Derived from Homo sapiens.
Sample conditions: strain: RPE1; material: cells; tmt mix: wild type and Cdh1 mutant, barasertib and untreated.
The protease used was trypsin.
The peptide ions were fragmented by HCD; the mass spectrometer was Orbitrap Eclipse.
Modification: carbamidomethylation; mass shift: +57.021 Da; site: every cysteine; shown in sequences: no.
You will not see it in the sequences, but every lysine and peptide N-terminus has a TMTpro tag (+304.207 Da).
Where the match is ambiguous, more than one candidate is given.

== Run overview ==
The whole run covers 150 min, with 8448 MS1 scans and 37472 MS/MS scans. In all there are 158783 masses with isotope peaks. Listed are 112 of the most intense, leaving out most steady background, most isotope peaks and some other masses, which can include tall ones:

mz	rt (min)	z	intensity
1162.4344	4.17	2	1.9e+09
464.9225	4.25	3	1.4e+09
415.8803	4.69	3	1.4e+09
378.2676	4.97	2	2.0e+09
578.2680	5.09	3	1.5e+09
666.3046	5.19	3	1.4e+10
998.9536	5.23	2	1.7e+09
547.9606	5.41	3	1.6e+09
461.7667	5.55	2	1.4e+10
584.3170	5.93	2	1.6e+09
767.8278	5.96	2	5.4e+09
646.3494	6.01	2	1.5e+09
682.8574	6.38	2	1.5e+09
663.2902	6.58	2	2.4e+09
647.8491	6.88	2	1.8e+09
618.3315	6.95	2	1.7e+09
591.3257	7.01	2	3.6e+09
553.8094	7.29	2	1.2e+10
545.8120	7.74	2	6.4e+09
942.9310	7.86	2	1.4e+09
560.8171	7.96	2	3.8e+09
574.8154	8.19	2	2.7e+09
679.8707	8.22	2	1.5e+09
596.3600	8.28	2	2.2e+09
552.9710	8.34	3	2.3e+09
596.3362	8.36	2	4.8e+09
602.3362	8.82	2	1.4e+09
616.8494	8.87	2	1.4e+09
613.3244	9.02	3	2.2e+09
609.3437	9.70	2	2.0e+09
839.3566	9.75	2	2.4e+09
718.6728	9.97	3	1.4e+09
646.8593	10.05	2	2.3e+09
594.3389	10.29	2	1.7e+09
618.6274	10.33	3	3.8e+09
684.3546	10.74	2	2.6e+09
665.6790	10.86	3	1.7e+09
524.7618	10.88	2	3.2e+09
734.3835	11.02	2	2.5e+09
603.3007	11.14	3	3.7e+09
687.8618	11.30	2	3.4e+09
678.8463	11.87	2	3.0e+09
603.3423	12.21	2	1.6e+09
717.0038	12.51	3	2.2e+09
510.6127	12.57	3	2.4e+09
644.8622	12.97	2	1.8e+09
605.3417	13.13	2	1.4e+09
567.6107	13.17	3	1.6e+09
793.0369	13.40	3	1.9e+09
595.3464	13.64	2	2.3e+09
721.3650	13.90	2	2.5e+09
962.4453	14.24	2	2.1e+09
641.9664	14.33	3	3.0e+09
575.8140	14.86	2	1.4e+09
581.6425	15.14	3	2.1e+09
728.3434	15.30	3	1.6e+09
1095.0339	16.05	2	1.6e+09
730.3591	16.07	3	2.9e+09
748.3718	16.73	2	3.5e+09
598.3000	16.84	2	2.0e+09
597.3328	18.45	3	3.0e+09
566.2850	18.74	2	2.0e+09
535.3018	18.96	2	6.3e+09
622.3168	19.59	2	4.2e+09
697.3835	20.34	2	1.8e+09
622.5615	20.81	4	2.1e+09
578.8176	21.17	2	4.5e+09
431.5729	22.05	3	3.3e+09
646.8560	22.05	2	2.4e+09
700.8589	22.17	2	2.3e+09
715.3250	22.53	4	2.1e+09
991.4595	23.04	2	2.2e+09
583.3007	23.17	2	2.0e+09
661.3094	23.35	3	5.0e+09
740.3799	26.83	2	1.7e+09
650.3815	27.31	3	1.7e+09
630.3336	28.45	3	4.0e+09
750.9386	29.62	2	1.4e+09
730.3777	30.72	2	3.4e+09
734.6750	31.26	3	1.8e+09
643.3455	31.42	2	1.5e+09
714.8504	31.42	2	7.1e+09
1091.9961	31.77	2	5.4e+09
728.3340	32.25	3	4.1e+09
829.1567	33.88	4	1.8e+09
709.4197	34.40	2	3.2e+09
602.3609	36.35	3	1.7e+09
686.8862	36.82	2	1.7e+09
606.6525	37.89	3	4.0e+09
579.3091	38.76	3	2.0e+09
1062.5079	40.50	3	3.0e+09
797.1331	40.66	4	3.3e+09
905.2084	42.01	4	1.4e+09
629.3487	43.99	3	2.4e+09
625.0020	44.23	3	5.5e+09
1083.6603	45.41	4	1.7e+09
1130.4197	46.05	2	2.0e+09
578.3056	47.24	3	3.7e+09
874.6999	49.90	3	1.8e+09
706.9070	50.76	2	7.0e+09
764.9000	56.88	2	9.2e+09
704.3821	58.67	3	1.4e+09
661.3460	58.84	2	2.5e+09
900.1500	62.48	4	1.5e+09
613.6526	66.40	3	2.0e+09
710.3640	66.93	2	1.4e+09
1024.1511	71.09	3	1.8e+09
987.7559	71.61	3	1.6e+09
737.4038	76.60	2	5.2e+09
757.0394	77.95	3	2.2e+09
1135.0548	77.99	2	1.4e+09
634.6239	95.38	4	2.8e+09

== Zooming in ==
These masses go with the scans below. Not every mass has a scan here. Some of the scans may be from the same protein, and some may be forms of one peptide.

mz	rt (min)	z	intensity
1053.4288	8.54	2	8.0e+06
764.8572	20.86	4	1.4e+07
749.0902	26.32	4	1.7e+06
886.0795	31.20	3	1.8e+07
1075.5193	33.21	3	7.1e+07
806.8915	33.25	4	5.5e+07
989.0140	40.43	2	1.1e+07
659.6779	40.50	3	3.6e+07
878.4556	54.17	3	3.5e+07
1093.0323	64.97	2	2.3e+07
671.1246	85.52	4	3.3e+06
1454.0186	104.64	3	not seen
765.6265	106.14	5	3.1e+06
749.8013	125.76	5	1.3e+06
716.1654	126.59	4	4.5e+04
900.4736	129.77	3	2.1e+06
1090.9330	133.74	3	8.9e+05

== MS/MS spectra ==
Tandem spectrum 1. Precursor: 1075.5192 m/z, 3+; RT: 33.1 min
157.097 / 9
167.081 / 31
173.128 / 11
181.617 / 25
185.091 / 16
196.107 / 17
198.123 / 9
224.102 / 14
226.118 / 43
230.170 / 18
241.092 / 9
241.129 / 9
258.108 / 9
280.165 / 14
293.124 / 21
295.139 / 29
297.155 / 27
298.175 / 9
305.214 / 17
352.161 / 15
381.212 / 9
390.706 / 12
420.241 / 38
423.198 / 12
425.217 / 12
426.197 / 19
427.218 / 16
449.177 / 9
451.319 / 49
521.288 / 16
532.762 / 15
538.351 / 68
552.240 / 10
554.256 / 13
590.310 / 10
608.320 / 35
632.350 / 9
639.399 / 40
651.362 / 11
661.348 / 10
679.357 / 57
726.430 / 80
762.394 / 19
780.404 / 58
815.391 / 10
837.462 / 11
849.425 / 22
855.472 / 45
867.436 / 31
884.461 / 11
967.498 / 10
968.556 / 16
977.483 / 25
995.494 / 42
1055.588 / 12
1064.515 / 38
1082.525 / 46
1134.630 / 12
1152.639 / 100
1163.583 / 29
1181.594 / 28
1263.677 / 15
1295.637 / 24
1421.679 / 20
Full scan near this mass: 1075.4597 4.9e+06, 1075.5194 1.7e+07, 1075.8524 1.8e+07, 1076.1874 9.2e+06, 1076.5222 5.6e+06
Likeliest peptide: DTSATSQSVNGS(+79.97)PQAEQPSLESTSK
ID confidence: 0.99
Lower-ranked matches: none close
Assigned peaks: 157.097 int(PS-CO) | 167.081 int(PS-H2O) | 185.091 int(PS) | 198.123 int(PQ-CO) | 226.118 int(PQ) | 258.108 int(EQ) | 280.165 int(PSL-H2O) | 297.155 int(PQA) | 298.175 int(PSL) | 305.214 tag ion | 420.241 b1 | 426.197 int(PQAE) | 427.218 int(PSLE) | 451.319 y1 | 521.288 b2 | 538.351 y2 | 554.256 int(PQAEQ) | 590.310 b3-H2O | 608.320 b3 | 639.399 y3 | 651.362 a4 | 661.348 b4-H2O | 679.357 b4 | 726.430 y4 | 762.394 b5-H2O | 780.404 b5 | 837.462 y5-H2O | 849.425 b6-H2O | 855.472 y5 | 867.436 b6 | 967.498 a7 | 968.556 y6 | 977.483 b7-H2O | 995.494 b7 | 1055.588 y7 | 1064.515 b8-H2O | 1082.525 b8 | 1134.630 y8-H2O | 1152.639 y8 | 1163.583 b9-H2O | 1181.594 b9 | 1263.677 y9-NH3 | 1295.637 b10 | 1421.679 b12-H3PO4

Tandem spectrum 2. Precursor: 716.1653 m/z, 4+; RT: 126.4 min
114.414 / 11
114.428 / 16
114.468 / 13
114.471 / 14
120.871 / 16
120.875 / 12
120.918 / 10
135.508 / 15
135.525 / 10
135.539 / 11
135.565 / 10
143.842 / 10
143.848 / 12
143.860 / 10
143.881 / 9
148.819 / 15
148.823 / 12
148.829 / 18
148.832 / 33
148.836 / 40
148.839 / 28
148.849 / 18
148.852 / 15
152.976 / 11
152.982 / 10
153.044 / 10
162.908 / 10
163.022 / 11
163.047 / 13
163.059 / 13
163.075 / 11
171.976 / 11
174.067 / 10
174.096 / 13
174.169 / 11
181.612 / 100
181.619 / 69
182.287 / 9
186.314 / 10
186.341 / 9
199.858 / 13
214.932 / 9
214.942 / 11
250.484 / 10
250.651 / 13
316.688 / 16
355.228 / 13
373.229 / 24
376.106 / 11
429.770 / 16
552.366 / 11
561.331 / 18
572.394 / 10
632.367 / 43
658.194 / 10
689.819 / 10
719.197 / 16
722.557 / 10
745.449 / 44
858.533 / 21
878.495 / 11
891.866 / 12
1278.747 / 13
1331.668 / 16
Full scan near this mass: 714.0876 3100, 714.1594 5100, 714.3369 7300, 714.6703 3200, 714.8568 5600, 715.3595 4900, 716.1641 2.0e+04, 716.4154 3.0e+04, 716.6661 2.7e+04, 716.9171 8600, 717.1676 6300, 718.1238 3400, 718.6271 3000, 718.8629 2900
Likeliest peptide: GAQAIIIVFNLNDVASLEHTK
ID confidence: 0.90
Lower-ranked matches: none close
Assigned peaks: 552.366 y2 | 561.331 b3 | 632.367 b4 | 745.449 b5 | 858.533 b6

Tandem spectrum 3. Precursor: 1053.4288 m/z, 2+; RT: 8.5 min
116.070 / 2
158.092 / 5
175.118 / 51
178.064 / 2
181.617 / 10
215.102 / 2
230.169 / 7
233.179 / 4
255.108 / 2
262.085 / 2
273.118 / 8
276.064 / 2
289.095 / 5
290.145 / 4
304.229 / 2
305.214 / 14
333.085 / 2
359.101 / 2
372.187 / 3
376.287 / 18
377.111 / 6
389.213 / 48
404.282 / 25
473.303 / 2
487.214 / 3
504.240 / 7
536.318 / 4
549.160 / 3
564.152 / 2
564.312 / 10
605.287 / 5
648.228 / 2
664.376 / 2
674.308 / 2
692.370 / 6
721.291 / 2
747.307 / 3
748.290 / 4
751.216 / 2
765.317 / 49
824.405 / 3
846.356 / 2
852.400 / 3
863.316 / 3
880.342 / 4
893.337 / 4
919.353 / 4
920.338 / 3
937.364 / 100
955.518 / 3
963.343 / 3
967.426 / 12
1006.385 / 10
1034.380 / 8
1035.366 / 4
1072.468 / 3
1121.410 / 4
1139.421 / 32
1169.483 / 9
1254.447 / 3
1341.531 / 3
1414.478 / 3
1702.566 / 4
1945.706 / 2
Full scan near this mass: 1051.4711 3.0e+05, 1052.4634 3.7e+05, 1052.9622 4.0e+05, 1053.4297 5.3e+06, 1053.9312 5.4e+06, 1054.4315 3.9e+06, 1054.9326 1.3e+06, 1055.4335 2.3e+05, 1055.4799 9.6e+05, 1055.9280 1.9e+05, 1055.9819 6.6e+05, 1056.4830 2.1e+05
Likeliest peptide: VCQCDSN(+0.98)GDCTDVDR
ID confidence: 0.99
Lower-ranked matches: none close
Assigned peaks: 158.092 y1-NH3 | 175.118 y1 | 215.102 int(DV) | 262.085 int(CT) | 273.118 y2-NH3 | 276.064 int(CD) | 289.095 int(CQ) | 290.145 y2 | 305.214 tag ion | 333.085 int(GDC) | 359.101 int(DCT-H2O) | 372.187 y3-NH3 | 376.287 a1 | 377.111 int(DCT) | 389.213 y3 | 404.282 b1 | 487.214 y4-NH3 | 504.240 y4 | 536.318 a2 | 564.152 int(CQCD) | 564.312 b2 | 605.287 y5 | 664.376 a3 | 692.370 b3 | 747.307 y6-H2O | 748.290 y6-NH3 | 765.317 y6 | 824.405 a4 | 852.400 b4 | 863.316 y7-NH3 | 880.342 y7 | 919.353 y8-H2O | 920.338 y8-NH3 | 937.364 y8 | 967.426 b5 | 1034.380 y9-H2O | 1035.366 y9-NH3 | 1121.410 y10-H2O | 1139.421 y10 | 1169.483 b7 | 1254.447 y11 | 1341.531 b9 | 1414.478 y12 | 1702.566 y14

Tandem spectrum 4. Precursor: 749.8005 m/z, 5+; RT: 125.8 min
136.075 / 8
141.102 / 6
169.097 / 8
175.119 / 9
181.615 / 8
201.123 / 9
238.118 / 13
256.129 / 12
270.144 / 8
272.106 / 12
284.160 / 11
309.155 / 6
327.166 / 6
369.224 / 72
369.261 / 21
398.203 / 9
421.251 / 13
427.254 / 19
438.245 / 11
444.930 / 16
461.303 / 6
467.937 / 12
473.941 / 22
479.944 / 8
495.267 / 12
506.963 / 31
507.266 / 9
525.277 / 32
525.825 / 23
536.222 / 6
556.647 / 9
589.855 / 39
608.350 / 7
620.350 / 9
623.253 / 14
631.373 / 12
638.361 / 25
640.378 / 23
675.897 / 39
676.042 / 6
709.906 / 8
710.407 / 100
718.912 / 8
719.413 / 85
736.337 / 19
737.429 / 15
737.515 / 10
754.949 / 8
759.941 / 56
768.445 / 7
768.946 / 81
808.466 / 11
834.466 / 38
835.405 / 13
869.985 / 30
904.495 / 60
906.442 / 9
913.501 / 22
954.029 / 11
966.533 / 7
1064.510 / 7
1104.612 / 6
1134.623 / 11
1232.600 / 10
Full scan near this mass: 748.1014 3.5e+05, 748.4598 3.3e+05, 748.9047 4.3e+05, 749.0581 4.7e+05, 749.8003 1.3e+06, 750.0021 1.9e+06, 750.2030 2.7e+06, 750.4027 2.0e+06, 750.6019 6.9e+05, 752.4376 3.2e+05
Likeliest peptide: KPSEQTASVMASVTSLLSSPASAAVLSS(+79.97)PPR
ID confidence: 0.99
Lower-ranked matches: none close
Assigned peaks: 141.102 int(PA-CO) | 169.097 int(PA) | 175.119 y1 | 201.123 int(VT) | 238.118 int(SPA-H2O) | 256.129 int(SPA) | 327.166 int(PASA) | 369.224 y3 | 369.261 b1^2 | 398.203 int(PASAA) | 438.245 y4-H3PO4 | 461.303 b3^2 | 525.277 y5-H3PO4 | 525.825 b4^2 | 536.222 y4 | 589.855 b5^2 | 623.253 y5 | 631.373 b6-H2O^2 | 638.361 y6-H3PO4 | 640.378 b6^2 | 675.897 b7^2 | 710.407 b8-H2O^2 | 719.413 b8^2 | 736.337 y6 | 737.429 y7-H3PO4 | 737.515 b1 | 759.941 b9-H2O^2 | 768.946 b9^2 | 808.466 y8-H3PO4 | 834.466 b10^2 | 835.405 y7 | 869.985 b11^2 | 904.495 b12-H2O^2 | 906.442 y8 | 913.501 b12^2 | 954.029 b13-H2O^2 | 966.533 y10-H3PO4 | 1064.510 y10 | 1104.612 b16-H2O^2 | 1134.623 y12-H3PO4 | 1232.600 y12

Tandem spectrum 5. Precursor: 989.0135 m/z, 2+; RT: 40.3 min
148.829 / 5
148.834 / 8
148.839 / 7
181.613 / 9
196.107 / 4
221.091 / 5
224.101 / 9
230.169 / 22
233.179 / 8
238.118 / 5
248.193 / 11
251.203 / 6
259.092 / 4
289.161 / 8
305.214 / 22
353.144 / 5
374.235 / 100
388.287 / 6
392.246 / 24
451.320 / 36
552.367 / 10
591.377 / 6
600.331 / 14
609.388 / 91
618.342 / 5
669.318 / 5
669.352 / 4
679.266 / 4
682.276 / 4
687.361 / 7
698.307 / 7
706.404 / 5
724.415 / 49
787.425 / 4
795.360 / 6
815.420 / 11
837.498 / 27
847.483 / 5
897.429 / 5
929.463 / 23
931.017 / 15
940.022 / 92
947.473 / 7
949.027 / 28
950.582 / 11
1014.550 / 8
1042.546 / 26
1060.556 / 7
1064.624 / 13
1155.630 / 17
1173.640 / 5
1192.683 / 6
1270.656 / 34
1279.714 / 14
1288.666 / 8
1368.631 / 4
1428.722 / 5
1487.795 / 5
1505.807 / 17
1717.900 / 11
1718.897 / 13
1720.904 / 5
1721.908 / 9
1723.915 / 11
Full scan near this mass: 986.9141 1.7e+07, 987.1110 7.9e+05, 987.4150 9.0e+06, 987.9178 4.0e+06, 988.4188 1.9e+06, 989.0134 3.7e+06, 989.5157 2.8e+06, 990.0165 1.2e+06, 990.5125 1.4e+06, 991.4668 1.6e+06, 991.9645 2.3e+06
Likeliest peptide: S(+79.97)PESQNLIDGTK
ID confidence: 0.99
Lower-ranked matches: none close
Assigned peaks: 305.214 tag ion | 451.320 y1 | 552.367 y2 | 591.377 y3-H2O | 600.331 b3-H3PO4 | 609.388 y3 | 669.318 int(PESQNL) | 687.361 b4-H3PO4 | 698.307 b3 | 706.404 y4-H2O | 724.415 y4 | 815.420 b5-H3PO4 | 837.498 y5 | 929.463 b6-H3PO4 | 940.022 precursor-H3PO4^2 | 950.582 y6 | 1042.546 b7-H3PO4 | 1064.624 y7 | 1155.630 b8-H3PO4 | 1192.683 y8 | 1270.656 b9-H3PO4 | 1279.714 y9 | 1368.631 b9 | 1428.722 b11-H3PO4 | 1487.795 y11-H2O | 1505.807 y11

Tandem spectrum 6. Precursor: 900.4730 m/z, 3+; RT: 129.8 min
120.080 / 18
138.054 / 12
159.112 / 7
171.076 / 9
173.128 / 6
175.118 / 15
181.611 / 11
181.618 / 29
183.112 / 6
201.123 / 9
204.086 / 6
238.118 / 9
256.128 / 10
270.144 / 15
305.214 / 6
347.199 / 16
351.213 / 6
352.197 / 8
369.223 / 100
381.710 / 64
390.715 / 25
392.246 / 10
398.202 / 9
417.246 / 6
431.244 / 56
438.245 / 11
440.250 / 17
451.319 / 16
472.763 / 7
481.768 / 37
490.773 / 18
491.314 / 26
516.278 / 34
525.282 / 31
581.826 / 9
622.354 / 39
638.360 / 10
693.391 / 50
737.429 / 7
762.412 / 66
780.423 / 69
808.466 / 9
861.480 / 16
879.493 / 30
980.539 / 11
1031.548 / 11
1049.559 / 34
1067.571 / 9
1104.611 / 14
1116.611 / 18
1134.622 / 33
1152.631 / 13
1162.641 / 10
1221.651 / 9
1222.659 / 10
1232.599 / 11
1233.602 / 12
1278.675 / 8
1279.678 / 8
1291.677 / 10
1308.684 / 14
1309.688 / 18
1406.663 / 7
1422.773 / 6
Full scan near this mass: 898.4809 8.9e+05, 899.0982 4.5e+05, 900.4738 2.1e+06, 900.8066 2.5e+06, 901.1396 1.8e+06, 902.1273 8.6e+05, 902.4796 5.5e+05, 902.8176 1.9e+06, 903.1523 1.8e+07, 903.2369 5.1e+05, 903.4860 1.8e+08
Compared with scan 4, the neutral mass is about 1045.57 Da lighter. Shared peaks include that scan's y1, y3 and y12.
Likeliest peptide: SVMASVTSLLSSPASAAVLSS(+79.97)PPR
ID confidence: 0.95
Lower-ranked matches: none close
Assigned peaks: 173.128 int(VT-CO) | 175.118 y1 | 183.112 int(VT-H2O) | 201.123 int(VT) | 238.118 int(SPA-H2O) | 256.128 int(SPA) | 305.214 tag ion | 351.213 y3-H2O | 352.197 y3-NH3 | 369.223 y3 | 392.246 b1 | 398.202 int(PASAA) | 438.245 y4-H3PO4 | 491.314 b2 | 525.282 y5-H3PO4 | 622.354 b3 | 638.360 y6-H3PO4 | 693.391 b4 | 737.429 y7-H3PO4 | 762.412 b5-H2O | 780.423 b5 | 808.466 y8-H3PO4 | 861.480 b6-H2O | 879.493 b6 | 980.539 b7 | 1049.559 b8-H2O | 1067.571 b8 | 1134.622 y12-H3PO4 | 1162.641 b9-H2O | 1221.651 y13-H3PO4 | 1222.659 y13-H3PO4 M+1 | 1232.599 y12 | 1233.602 y12 M+1 | 1308.684 y14-H3PO4 | 1309.688 y14-H3PO4 M+1 | 1406.663 y14

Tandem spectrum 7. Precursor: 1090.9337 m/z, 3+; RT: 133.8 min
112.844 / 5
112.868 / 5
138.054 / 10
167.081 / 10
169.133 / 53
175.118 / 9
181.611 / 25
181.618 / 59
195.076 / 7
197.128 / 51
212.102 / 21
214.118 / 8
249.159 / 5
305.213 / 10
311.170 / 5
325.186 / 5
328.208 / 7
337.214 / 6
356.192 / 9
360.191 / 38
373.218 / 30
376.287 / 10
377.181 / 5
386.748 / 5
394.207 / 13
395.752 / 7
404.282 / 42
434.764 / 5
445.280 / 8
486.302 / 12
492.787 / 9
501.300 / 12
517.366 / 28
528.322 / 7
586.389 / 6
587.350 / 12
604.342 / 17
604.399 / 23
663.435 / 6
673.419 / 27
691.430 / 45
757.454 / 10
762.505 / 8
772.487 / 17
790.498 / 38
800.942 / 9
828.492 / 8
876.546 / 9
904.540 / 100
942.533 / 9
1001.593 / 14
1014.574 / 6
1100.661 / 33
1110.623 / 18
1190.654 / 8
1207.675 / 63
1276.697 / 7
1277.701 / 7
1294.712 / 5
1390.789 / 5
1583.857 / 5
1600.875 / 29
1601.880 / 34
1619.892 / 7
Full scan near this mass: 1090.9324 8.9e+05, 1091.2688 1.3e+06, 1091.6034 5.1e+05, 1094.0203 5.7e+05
Likeliest peptide: VLSSVNPVPVYIPNLS(+79.97)PPANAGITLPTR
ID confidence: 0.85
Lower-ranked matches: VLSSVNPVPVY(+79.97)IPNLSPPANAGITLPTR (confidence 0.15)
Assigned peaks (top candidate): 169.133 int(PV-CO) | 175.118 y1 | 197.128 int(PV) | 212.102 int(NP) | 214.118 int(VN) | 305.213 tag ion | 311.170 int(VNP) | 325.186 int(IPN) | 356.192 y3-NH3 | 360.191 int(PVY) | 373.218 y3 | 376.287 a1 | 404.282 b1 | 486.302 y4 | 517.366 b2 | 586.389 b3-H2O | 587.350 y5 | 604.342 y12^2 | 604.399 b3 | 663.435 a4 | 673.419 b4-H2O | 691.430 b4 | 757.454 y7 | 762.505 a5 | 772.487 b5-H2O | 790.498 b5 | 800.942 y16-H3PO4^2 | 828.492 y8 | 876.546 a6 | 904.540 b6 | 942.533 y9 | 1001.593 b7 | 1100.661 b8 | 1110.623 y11 | 1190.654 y12-NH3 | 1207.675 y12 | 1276.697 y13-H3PO4 | 1277.701 y13-H3PO4 M+1 | 1600.875 y16-H3PO4 | 1601.880 y16-H3PO4 M+1

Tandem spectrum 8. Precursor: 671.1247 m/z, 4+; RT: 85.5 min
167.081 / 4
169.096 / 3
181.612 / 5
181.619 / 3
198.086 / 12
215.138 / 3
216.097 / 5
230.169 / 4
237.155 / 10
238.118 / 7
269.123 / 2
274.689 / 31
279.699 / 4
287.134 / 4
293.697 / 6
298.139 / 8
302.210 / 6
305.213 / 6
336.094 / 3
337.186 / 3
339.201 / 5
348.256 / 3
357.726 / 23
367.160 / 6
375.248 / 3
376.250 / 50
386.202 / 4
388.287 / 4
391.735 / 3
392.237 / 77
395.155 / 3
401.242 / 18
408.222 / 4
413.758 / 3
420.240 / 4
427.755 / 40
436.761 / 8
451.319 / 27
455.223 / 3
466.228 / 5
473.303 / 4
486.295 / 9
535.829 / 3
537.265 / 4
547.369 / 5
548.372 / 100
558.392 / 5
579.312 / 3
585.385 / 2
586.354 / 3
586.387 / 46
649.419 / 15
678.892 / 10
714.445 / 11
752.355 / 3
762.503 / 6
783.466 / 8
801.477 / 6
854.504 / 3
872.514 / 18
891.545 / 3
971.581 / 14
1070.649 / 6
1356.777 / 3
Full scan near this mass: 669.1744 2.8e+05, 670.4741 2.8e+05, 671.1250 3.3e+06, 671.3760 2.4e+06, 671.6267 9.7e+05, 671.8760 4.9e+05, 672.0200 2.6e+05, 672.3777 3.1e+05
Likeliest peptide: APLQSAVVTNAVS(+79.97)PAELTPK
ID confidence: 0.99
Lower-ranked matches: none close
Assigned peaks: 169.096 int(PA) | 198.086 int(QS-H2O) | 215.138 int(LT) | 216.097 int(QS) | 269.123 int(QSA-H2O) | 274.689 y2^2 | 287.134 int(QSA) | 298.139 int(PAE) | 305.213 tag ion | 336.094 int(S(+79.97)PA) | 339.201 int(PLQ) | 348.256 a1 | 376.250 b1 | 386.202 int(QSAV) | 451.319 y1 | 473.303 b2 | 548.372 y2 | 558.392 a3 | 586.387 b3 | 649.419 y3 | 714.445 b4 | 762.503 y4 | 783.466 b5-H2O | 801.477 b5 | 854.504 b6-H2O | 872.514 b6 | 891.545 y5 | 971.581 b7 | 1070.649 b8 | 1356.777 b11

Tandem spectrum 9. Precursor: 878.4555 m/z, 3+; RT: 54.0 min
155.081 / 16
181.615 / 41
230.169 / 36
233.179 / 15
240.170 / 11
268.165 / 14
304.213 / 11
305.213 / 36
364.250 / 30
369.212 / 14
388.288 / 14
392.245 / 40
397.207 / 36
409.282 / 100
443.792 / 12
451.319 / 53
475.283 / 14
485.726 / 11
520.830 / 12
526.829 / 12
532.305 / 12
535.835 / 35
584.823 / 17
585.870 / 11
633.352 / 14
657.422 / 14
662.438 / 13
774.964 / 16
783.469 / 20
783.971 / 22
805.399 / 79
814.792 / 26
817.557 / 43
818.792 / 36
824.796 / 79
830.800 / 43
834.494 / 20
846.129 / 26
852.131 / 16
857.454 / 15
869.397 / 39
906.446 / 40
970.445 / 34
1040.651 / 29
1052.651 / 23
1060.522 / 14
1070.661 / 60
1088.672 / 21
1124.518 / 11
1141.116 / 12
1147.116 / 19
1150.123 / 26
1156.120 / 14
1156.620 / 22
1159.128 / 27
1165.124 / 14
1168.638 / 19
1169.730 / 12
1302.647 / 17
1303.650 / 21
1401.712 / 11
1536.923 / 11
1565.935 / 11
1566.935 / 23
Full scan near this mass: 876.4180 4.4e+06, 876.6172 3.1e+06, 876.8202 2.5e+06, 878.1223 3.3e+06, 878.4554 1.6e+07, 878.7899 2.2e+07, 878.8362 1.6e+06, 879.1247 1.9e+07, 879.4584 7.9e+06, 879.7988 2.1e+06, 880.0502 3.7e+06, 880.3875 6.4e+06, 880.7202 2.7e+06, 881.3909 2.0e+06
Likeliest peptide: SM(+15.99)GTGDTPGLEVPSS(+79.97)PLRK
ID confidence: 0.98
Lower-ranked matches: none close
Assigned peaks: 268.165 int(PGL) | 304.213 y2^2 | 305.213 tag ion | 364.250 a1 | 369.212 int(TPGL) | 392.245 b1 | 397.207 int(PGLE) | 409.282 y4^2 | 443.792 y5-H3PO4^2 | 451.319 y1 | 475.283 b2-CH4SO | 532.305 b3-CH4SO | 535.835 y7-H3PO4^2 | 584.823 y7^2 | 633.352 b4-CH4SO | 783.469 y12-H3PO4^2 | 783.971 y12-H3PO4^2 M+1 | 805.399 b6-CH4SO | 817.557 y4 | 869.397 b6 | 906.446 b7-CH4SO | 970.445 b7 | 1060.522 b9-CH4SO | 1070.661 y7-H3PO4 | 1124.518 b9 | 1168.638 y7 | 1169.730 y8-H3PO4 | 1302.647 b11-CH4SO | 1303.650 b11-CH4SO M+1 | 1401.712 b12-CH4SO | 1565.935 y12-H3PO4

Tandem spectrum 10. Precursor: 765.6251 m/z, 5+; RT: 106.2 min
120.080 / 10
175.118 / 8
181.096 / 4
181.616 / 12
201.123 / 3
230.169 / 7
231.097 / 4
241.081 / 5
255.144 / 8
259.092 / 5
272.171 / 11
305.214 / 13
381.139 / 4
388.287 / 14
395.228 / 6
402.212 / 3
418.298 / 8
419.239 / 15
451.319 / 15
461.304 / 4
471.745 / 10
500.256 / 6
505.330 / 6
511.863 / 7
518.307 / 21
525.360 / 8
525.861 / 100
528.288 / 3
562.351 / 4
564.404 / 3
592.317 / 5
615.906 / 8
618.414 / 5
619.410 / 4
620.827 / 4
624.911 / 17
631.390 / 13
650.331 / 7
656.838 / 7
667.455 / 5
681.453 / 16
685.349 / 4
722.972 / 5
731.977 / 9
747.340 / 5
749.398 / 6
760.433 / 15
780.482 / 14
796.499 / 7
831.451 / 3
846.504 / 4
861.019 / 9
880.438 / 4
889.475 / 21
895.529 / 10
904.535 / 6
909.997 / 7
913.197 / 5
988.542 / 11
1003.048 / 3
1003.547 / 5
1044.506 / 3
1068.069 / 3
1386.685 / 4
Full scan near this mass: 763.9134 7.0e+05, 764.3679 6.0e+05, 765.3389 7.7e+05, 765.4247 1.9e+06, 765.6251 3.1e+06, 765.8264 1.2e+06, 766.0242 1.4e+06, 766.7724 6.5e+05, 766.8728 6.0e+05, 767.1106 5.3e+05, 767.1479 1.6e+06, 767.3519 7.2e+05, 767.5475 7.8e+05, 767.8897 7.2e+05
Likeliest peptide: LSLKPTLTEESVKES(+79.97)AEVEEIVFPR via the M+1 peak
ID confidence: 0.95
Lower-ranked matches: none close
Assigned peaks: 120.080 imm(F) | 175.118 y1 | 201.123 int(SL) | 231.097 int(TE) | 241.081 int(EE-H2O) | 255.144 y2-NH3 | 259.092 int(EE) | 272.171 y2 | 305.214 tag ion | 402.212 y3-NH3 | 418.298 b1 | 419.239 y3 | 505.330 b2 | 518.307 y4 | 525.861 b4^2 | 562.351 int(KE) | 615.906 b6-H2O^2 | 618.414 b3 | 619.410 int(SVK) | 624.911 b6^2 | 631.390 y5 | 681.453 b7^2 | 722.972 b8-H2O^2 | 731.977 b8^2 | 760.433 y6 | 780.482 b13^3 | 796.499 b9^2 | 861.019 b10^2 | 889.475 y7 | 895.529 b11-H2O^2 | 904.535 b11^2 | 909.997 y13-H3PO4^2 | 988.542 y8 | 1003.048 y15-H3PO4^2 | 1003.547 y15-H3PO4^2 M+1 | 1386.685 y12-H3PO4

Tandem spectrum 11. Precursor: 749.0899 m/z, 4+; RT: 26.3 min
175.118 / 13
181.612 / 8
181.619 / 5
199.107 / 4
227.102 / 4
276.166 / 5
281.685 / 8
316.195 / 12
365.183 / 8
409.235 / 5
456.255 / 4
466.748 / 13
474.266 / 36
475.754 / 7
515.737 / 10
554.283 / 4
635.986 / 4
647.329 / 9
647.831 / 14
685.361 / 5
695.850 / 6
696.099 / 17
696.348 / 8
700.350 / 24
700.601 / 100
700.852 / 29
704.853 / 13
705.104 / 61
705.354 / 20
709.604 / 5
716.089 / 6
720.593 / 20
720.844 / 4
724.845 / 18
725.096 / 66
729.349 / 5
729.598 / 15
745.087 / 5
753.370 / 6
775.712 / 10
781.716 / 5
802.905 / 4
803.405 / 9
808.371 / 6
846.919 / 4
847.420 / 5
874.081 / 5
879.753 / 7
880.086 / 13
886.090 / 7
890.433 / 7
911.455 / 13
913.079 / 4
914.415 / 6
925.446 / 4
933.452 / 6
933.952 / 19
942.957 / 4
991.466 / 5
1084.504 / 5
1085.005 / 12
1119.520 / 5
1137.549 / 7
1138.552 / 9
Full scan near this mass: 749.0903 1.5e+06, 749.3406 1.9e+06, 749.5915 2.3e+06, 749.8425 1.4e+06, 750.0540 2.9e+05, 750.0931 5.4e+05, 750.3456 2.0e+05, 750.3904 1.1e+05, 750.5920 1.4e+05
Likeliest peptide: TRS(+79.97)WDSSSPVDRPEPEAAS(+79.97)PTTR
ID confidence: 0.90
Lower-ranked matches: T(+79.97)RSWDSSSPVDRPEPEAAS(+79.97)PTTR (confidence 0.10)
Assigned peaks (top candidate): 175.118 y1 | 276.166 y2 | 281.685 b2^2 | 316.195 b3-H3PO4^2 | 365.183 b3^2 | 409.235 b4-H3PO4^2 | 456.255 y4-H2O | 466.748 b5-H3PO4^2 | 474.266 y4 | 515.737 b5^2 | 647.329 y12-H3PO4^2 | 647.831 y12-H3PO4^2 M+1 | 685.361 y7-H3PO4 | 802.905 y15-H3PO4^2 | 911.455 y9-H3PO4 | 933.452 y18-H3PO4^2 | 1137.549 y11-H3PO4 | 1138.552 y11-H3PO4 M+1

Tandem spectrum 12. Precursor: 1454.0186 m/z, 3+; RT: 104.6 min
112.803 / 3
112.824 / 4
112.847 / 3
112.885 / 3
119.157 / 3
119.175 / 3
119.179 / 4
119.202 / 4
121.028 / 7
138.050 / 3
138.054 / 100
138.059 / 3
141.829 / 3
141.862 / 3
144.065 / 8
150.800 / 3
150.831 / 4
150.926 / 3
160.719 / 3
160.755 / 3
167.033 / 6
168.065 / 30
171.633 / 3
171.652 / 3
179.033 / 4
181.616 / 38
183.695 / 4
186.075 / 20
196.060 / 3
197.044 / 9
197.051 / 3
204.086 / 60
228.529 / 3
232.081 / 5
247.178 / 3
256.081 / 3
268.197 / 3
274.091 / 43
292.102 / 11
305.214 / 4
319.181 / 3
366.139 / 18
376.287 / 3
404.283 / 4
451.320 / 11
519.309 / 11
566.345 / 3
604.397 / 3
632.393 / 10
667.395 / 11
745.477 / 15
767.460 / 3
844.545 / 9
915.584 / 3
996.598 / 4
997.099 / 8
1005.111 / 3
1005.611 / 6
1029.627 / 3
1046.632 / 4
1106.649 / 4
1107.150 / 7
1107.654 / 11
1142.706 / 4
Likeliest peptide: VDIIVANLTVTDK, glycosylated (about 2351 Da of glycan, composition uncertain)
ID confidence: 0.90
Lower-ranked matches: none close
Assigned peaks: 138.054 ox HexNAc fragment | 144.065 ox HexNAc fragment | 168.065 ox HexNAc-2H2O | 186.075 ox HexNAc-H2O | 204.086 ox HexNAc | 305.214 tag ion | 366.139 ox HexHexNAc | 376.287 a1 | 404.283 b1 | 451.320 y1 | 519.309 b2 | 566.345 y2 | 604.397 a3 | 632.393 b3 | 667.395 y3 | 745.477 b4 | 844.545 b5 | 915.584 b6 | 1005.111 Y0^2 | 1005.611 Y0^2 M+1 | 1029.627 b7 | 1106.649 Y1^2 | 1107.150 Y1^2 M+1 | 1107.654 Y1^2 M+2 | 1142.706 b8

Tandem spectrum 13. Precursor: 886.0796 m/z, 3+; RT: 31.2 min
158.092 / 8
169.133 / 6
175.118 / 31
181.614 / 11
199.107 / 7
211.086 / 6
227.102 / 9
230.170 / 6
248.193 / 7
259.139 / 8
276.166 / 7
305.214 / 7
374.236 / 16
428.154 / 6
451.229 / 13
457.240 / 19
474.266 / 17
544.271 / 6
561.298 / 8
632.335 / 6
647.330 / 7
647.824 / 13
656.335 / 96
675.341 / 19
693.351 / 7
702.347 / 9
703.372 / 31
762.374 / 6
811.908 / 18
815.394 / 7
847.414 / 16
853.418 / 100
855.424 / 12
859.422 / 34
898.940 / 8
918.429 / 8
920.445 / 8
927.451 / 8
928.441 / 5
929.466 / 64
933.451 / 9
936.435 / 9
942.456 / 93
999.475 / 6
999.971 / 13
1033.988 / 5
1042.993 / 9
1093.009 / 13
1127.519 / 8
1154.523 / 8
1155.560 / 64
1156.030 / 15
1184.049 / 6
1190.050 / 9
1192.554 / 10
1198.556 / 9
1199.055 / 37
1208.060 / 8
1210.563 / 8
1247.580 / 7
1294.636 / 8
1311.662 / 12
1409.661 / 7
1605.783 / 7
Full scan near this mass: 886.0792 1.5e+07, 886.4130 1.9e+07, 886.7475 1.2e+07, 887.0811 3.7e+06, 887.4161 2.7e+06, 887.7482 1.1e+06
Compared with scan 11, the neutral mass is about 337.11 Da lighter. The peaks in common include scan 11's y1, y2 and y4.
Likeliest peptide: S(+79.97)WDSSSPVDRPEPEAASPTTR
ID confidence: 0.98
Lower-ranked matches: none close
Assigned peaks: 158.092 y1-NH3 | 175.118 y1 | 199.107 int(PT) | 227.102 int(PE) | 259.139 y2-NH3 | 276.166 y2 | 305.214 tag ion | 457.240 y4-NH3 | 474.266 y4 | 544.271 y5-NH3 | 561.298 y5 | 632.335 y6 | 647.330 y12-H2O^2 | 647.824 y12-NH3^2 | 656.335 y12^2 | 675.341 b3-H3PO4 | 702.347 b10-H3PO4^2 | 703.372 y7 | 762.374 b4-H3PO4 | 811.908 y15^2 | 815.394 y8-NH3 | 853.418 precursor-H3PO4^3 | 855.424 y16^2 | 898.940 y17^2 | 928.441 b14-H3PO4^2 | 929.466 y9 | 933.451 y18-H2O^2 | 936.435 b6-H3PO4 | 942.456 y18^2 | 999.475 b16-H3PO4^2 | 999.971 y19^2 | 1042.993 b17-H3PO4^2 | 1093.009 y20^2 | 1155.560 y11 | 1247.580 b9-H3PO4 | 1294.636 y12-NH3 | 1311.662 y12 | 1409.661 y13-NH3 | 1605.783 y15-NH3

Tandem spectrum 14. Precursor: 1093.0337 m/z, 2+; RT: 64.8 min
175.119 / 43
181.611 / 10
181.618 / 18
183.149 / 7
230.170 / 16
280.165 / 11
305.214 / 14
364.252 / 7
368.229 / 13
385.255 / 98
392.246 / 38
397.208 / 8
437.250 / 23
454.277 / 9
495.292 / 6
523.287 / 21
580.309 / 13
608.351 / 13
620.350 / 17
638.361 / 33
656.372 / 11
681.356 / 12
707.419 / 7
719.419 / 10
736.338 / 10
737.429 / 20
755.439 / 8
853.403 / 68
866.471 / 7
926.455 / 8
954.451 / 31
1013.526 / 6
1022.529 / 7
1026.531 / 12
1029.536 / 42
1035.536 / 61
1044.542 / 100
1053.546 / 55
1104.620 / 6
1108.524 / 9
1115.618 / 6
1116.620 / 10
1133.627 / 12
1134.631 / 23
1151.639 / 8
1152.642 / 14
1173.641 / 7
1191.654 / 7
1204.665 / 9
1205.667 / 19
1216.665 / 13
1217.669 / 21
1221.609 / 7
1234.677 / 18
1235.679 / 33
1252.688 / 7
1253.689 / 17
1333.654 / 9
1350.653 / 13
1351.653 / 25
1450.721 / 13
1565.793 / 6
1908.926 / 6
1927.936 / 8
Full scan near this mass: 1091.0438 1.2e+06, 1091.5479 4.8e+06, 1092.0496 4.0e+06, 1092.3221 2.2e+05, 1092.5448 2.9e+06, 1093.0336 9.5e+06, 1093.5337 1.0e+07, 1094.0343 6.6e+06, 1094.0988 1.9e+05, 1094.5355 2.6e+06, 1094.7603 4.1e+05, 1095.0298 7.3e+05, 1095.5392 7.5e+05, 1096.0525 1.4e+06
Likeliest peptide: SMGTGDTPGLEVPSS(+79.97)PLR
ID confidence: 0.98
Lower-ranked matches: none close
Assigned peaks: 175.119 y1 | 305.214 tag ion | 364.252 a1 | 368.229 y3-NH3 | 385.255 y3 | 392.246 b1 | 397.208 int(PGLE) | 454.277 y4-H3PO4 | 495.292 a2 | 523.287 b2 | 580.309 b3 | 638.361 y6-H3PO4 | 681.356 b4 | 736.338 y6 | 737.429 y7-H3PO4 | 853.403 b6 | 866.471 y8-H3PO4 | 926.455 a7 | 954.451 b7 | 1108.524 b9 | 1133.627 y11-H3PO4 | 1221.609 b10 | 1234.677 y12-H3PO4 | 1350.653 b11

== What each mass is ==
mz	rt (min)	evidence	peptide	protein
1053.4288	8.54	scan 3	VCQCDSN(+0.98)GDCTDVDR	CDH2
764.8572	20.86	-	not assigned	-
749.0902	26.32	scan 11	TRS(+79.97)WDSSSPVDRPEPEAAS(+79.97)PTTR (site uncertain)	ZC3HC1
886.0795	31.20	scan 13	S(+79.97)WDSSSPVDRPEPEAASPTTR	ZC3HC1
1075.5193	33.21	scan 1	DTSATSQSVNGS(+79.97)PQAEQPSLESTSK	ZC3HC1
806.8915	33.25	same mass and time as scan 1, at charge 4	DTSATSQSVNGS(+79.97)PQAEQPSLESTSK	ZC3HC1
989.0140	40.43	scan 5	S(+79.97)PESQNLIDGTK	ZNF532
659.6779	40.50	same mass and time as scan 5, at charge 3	S(+79.97)PESQNLIDGTK	ZNF532
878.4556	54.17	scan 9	SM(+15.99)GTGDTPGLEVPSS(+79.97)PLRK	ZC3HC1
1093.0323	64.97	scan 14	SMGTGDTPGLEVPSS(+79.97)PLR	ZC3HC1
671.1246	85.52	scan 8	APLQSAVVTNAVS(+79.97)PAELTPK	ZNF532
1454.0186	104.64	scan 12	VDIIVANLTVTDK with an N-glycan of about 2351 Da, composition not settled	CDH2
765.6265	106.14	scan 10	LSLKPTLTEESVKES(+79.97)AEVEEIVFPR via the M+1 peak	CDH2
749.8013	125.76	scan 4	KPSEQTASVMASVTSLLSSPASAAVLSS(+79.97)PPR	ZNF532
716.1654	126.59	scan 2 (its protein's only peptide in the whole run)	GAQAIIIVFNLNDVASLEHTK	RAB34 (rests on one peptide)
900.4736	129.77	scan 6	SVMASVTSLLSSPASAAVLSS(+79.97)PPR	ZNF532
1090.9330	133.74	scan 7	VLSSVNPVPVYIPNLS(+79.97)PPANAGITLPTR (site uncertain)	ZNF532

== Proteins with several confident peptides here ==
- Scans 1, 9, 11, 13 and 14: 5 peptides of Zinc finger C3HC-type protein 1 (ZC3HC1, Q86WB0). These scans cover residues 51-75, 352-374 and 381-399 of its 502 residues.
- Scans 3, 10 and 12: 3 peptides of Cadherin-2 (CDH2, P19022). These scans cover residues 121-145, 396-408 and 700-714 of its 906 residues.
- Scans 4, 5, 6, 7 and 8: 5 peptides of Zinc finger protein 532 (ZNF532, Q9HCE3). These scans cover residues 314-325, 391-441 and 587-614 of its 1301 residues.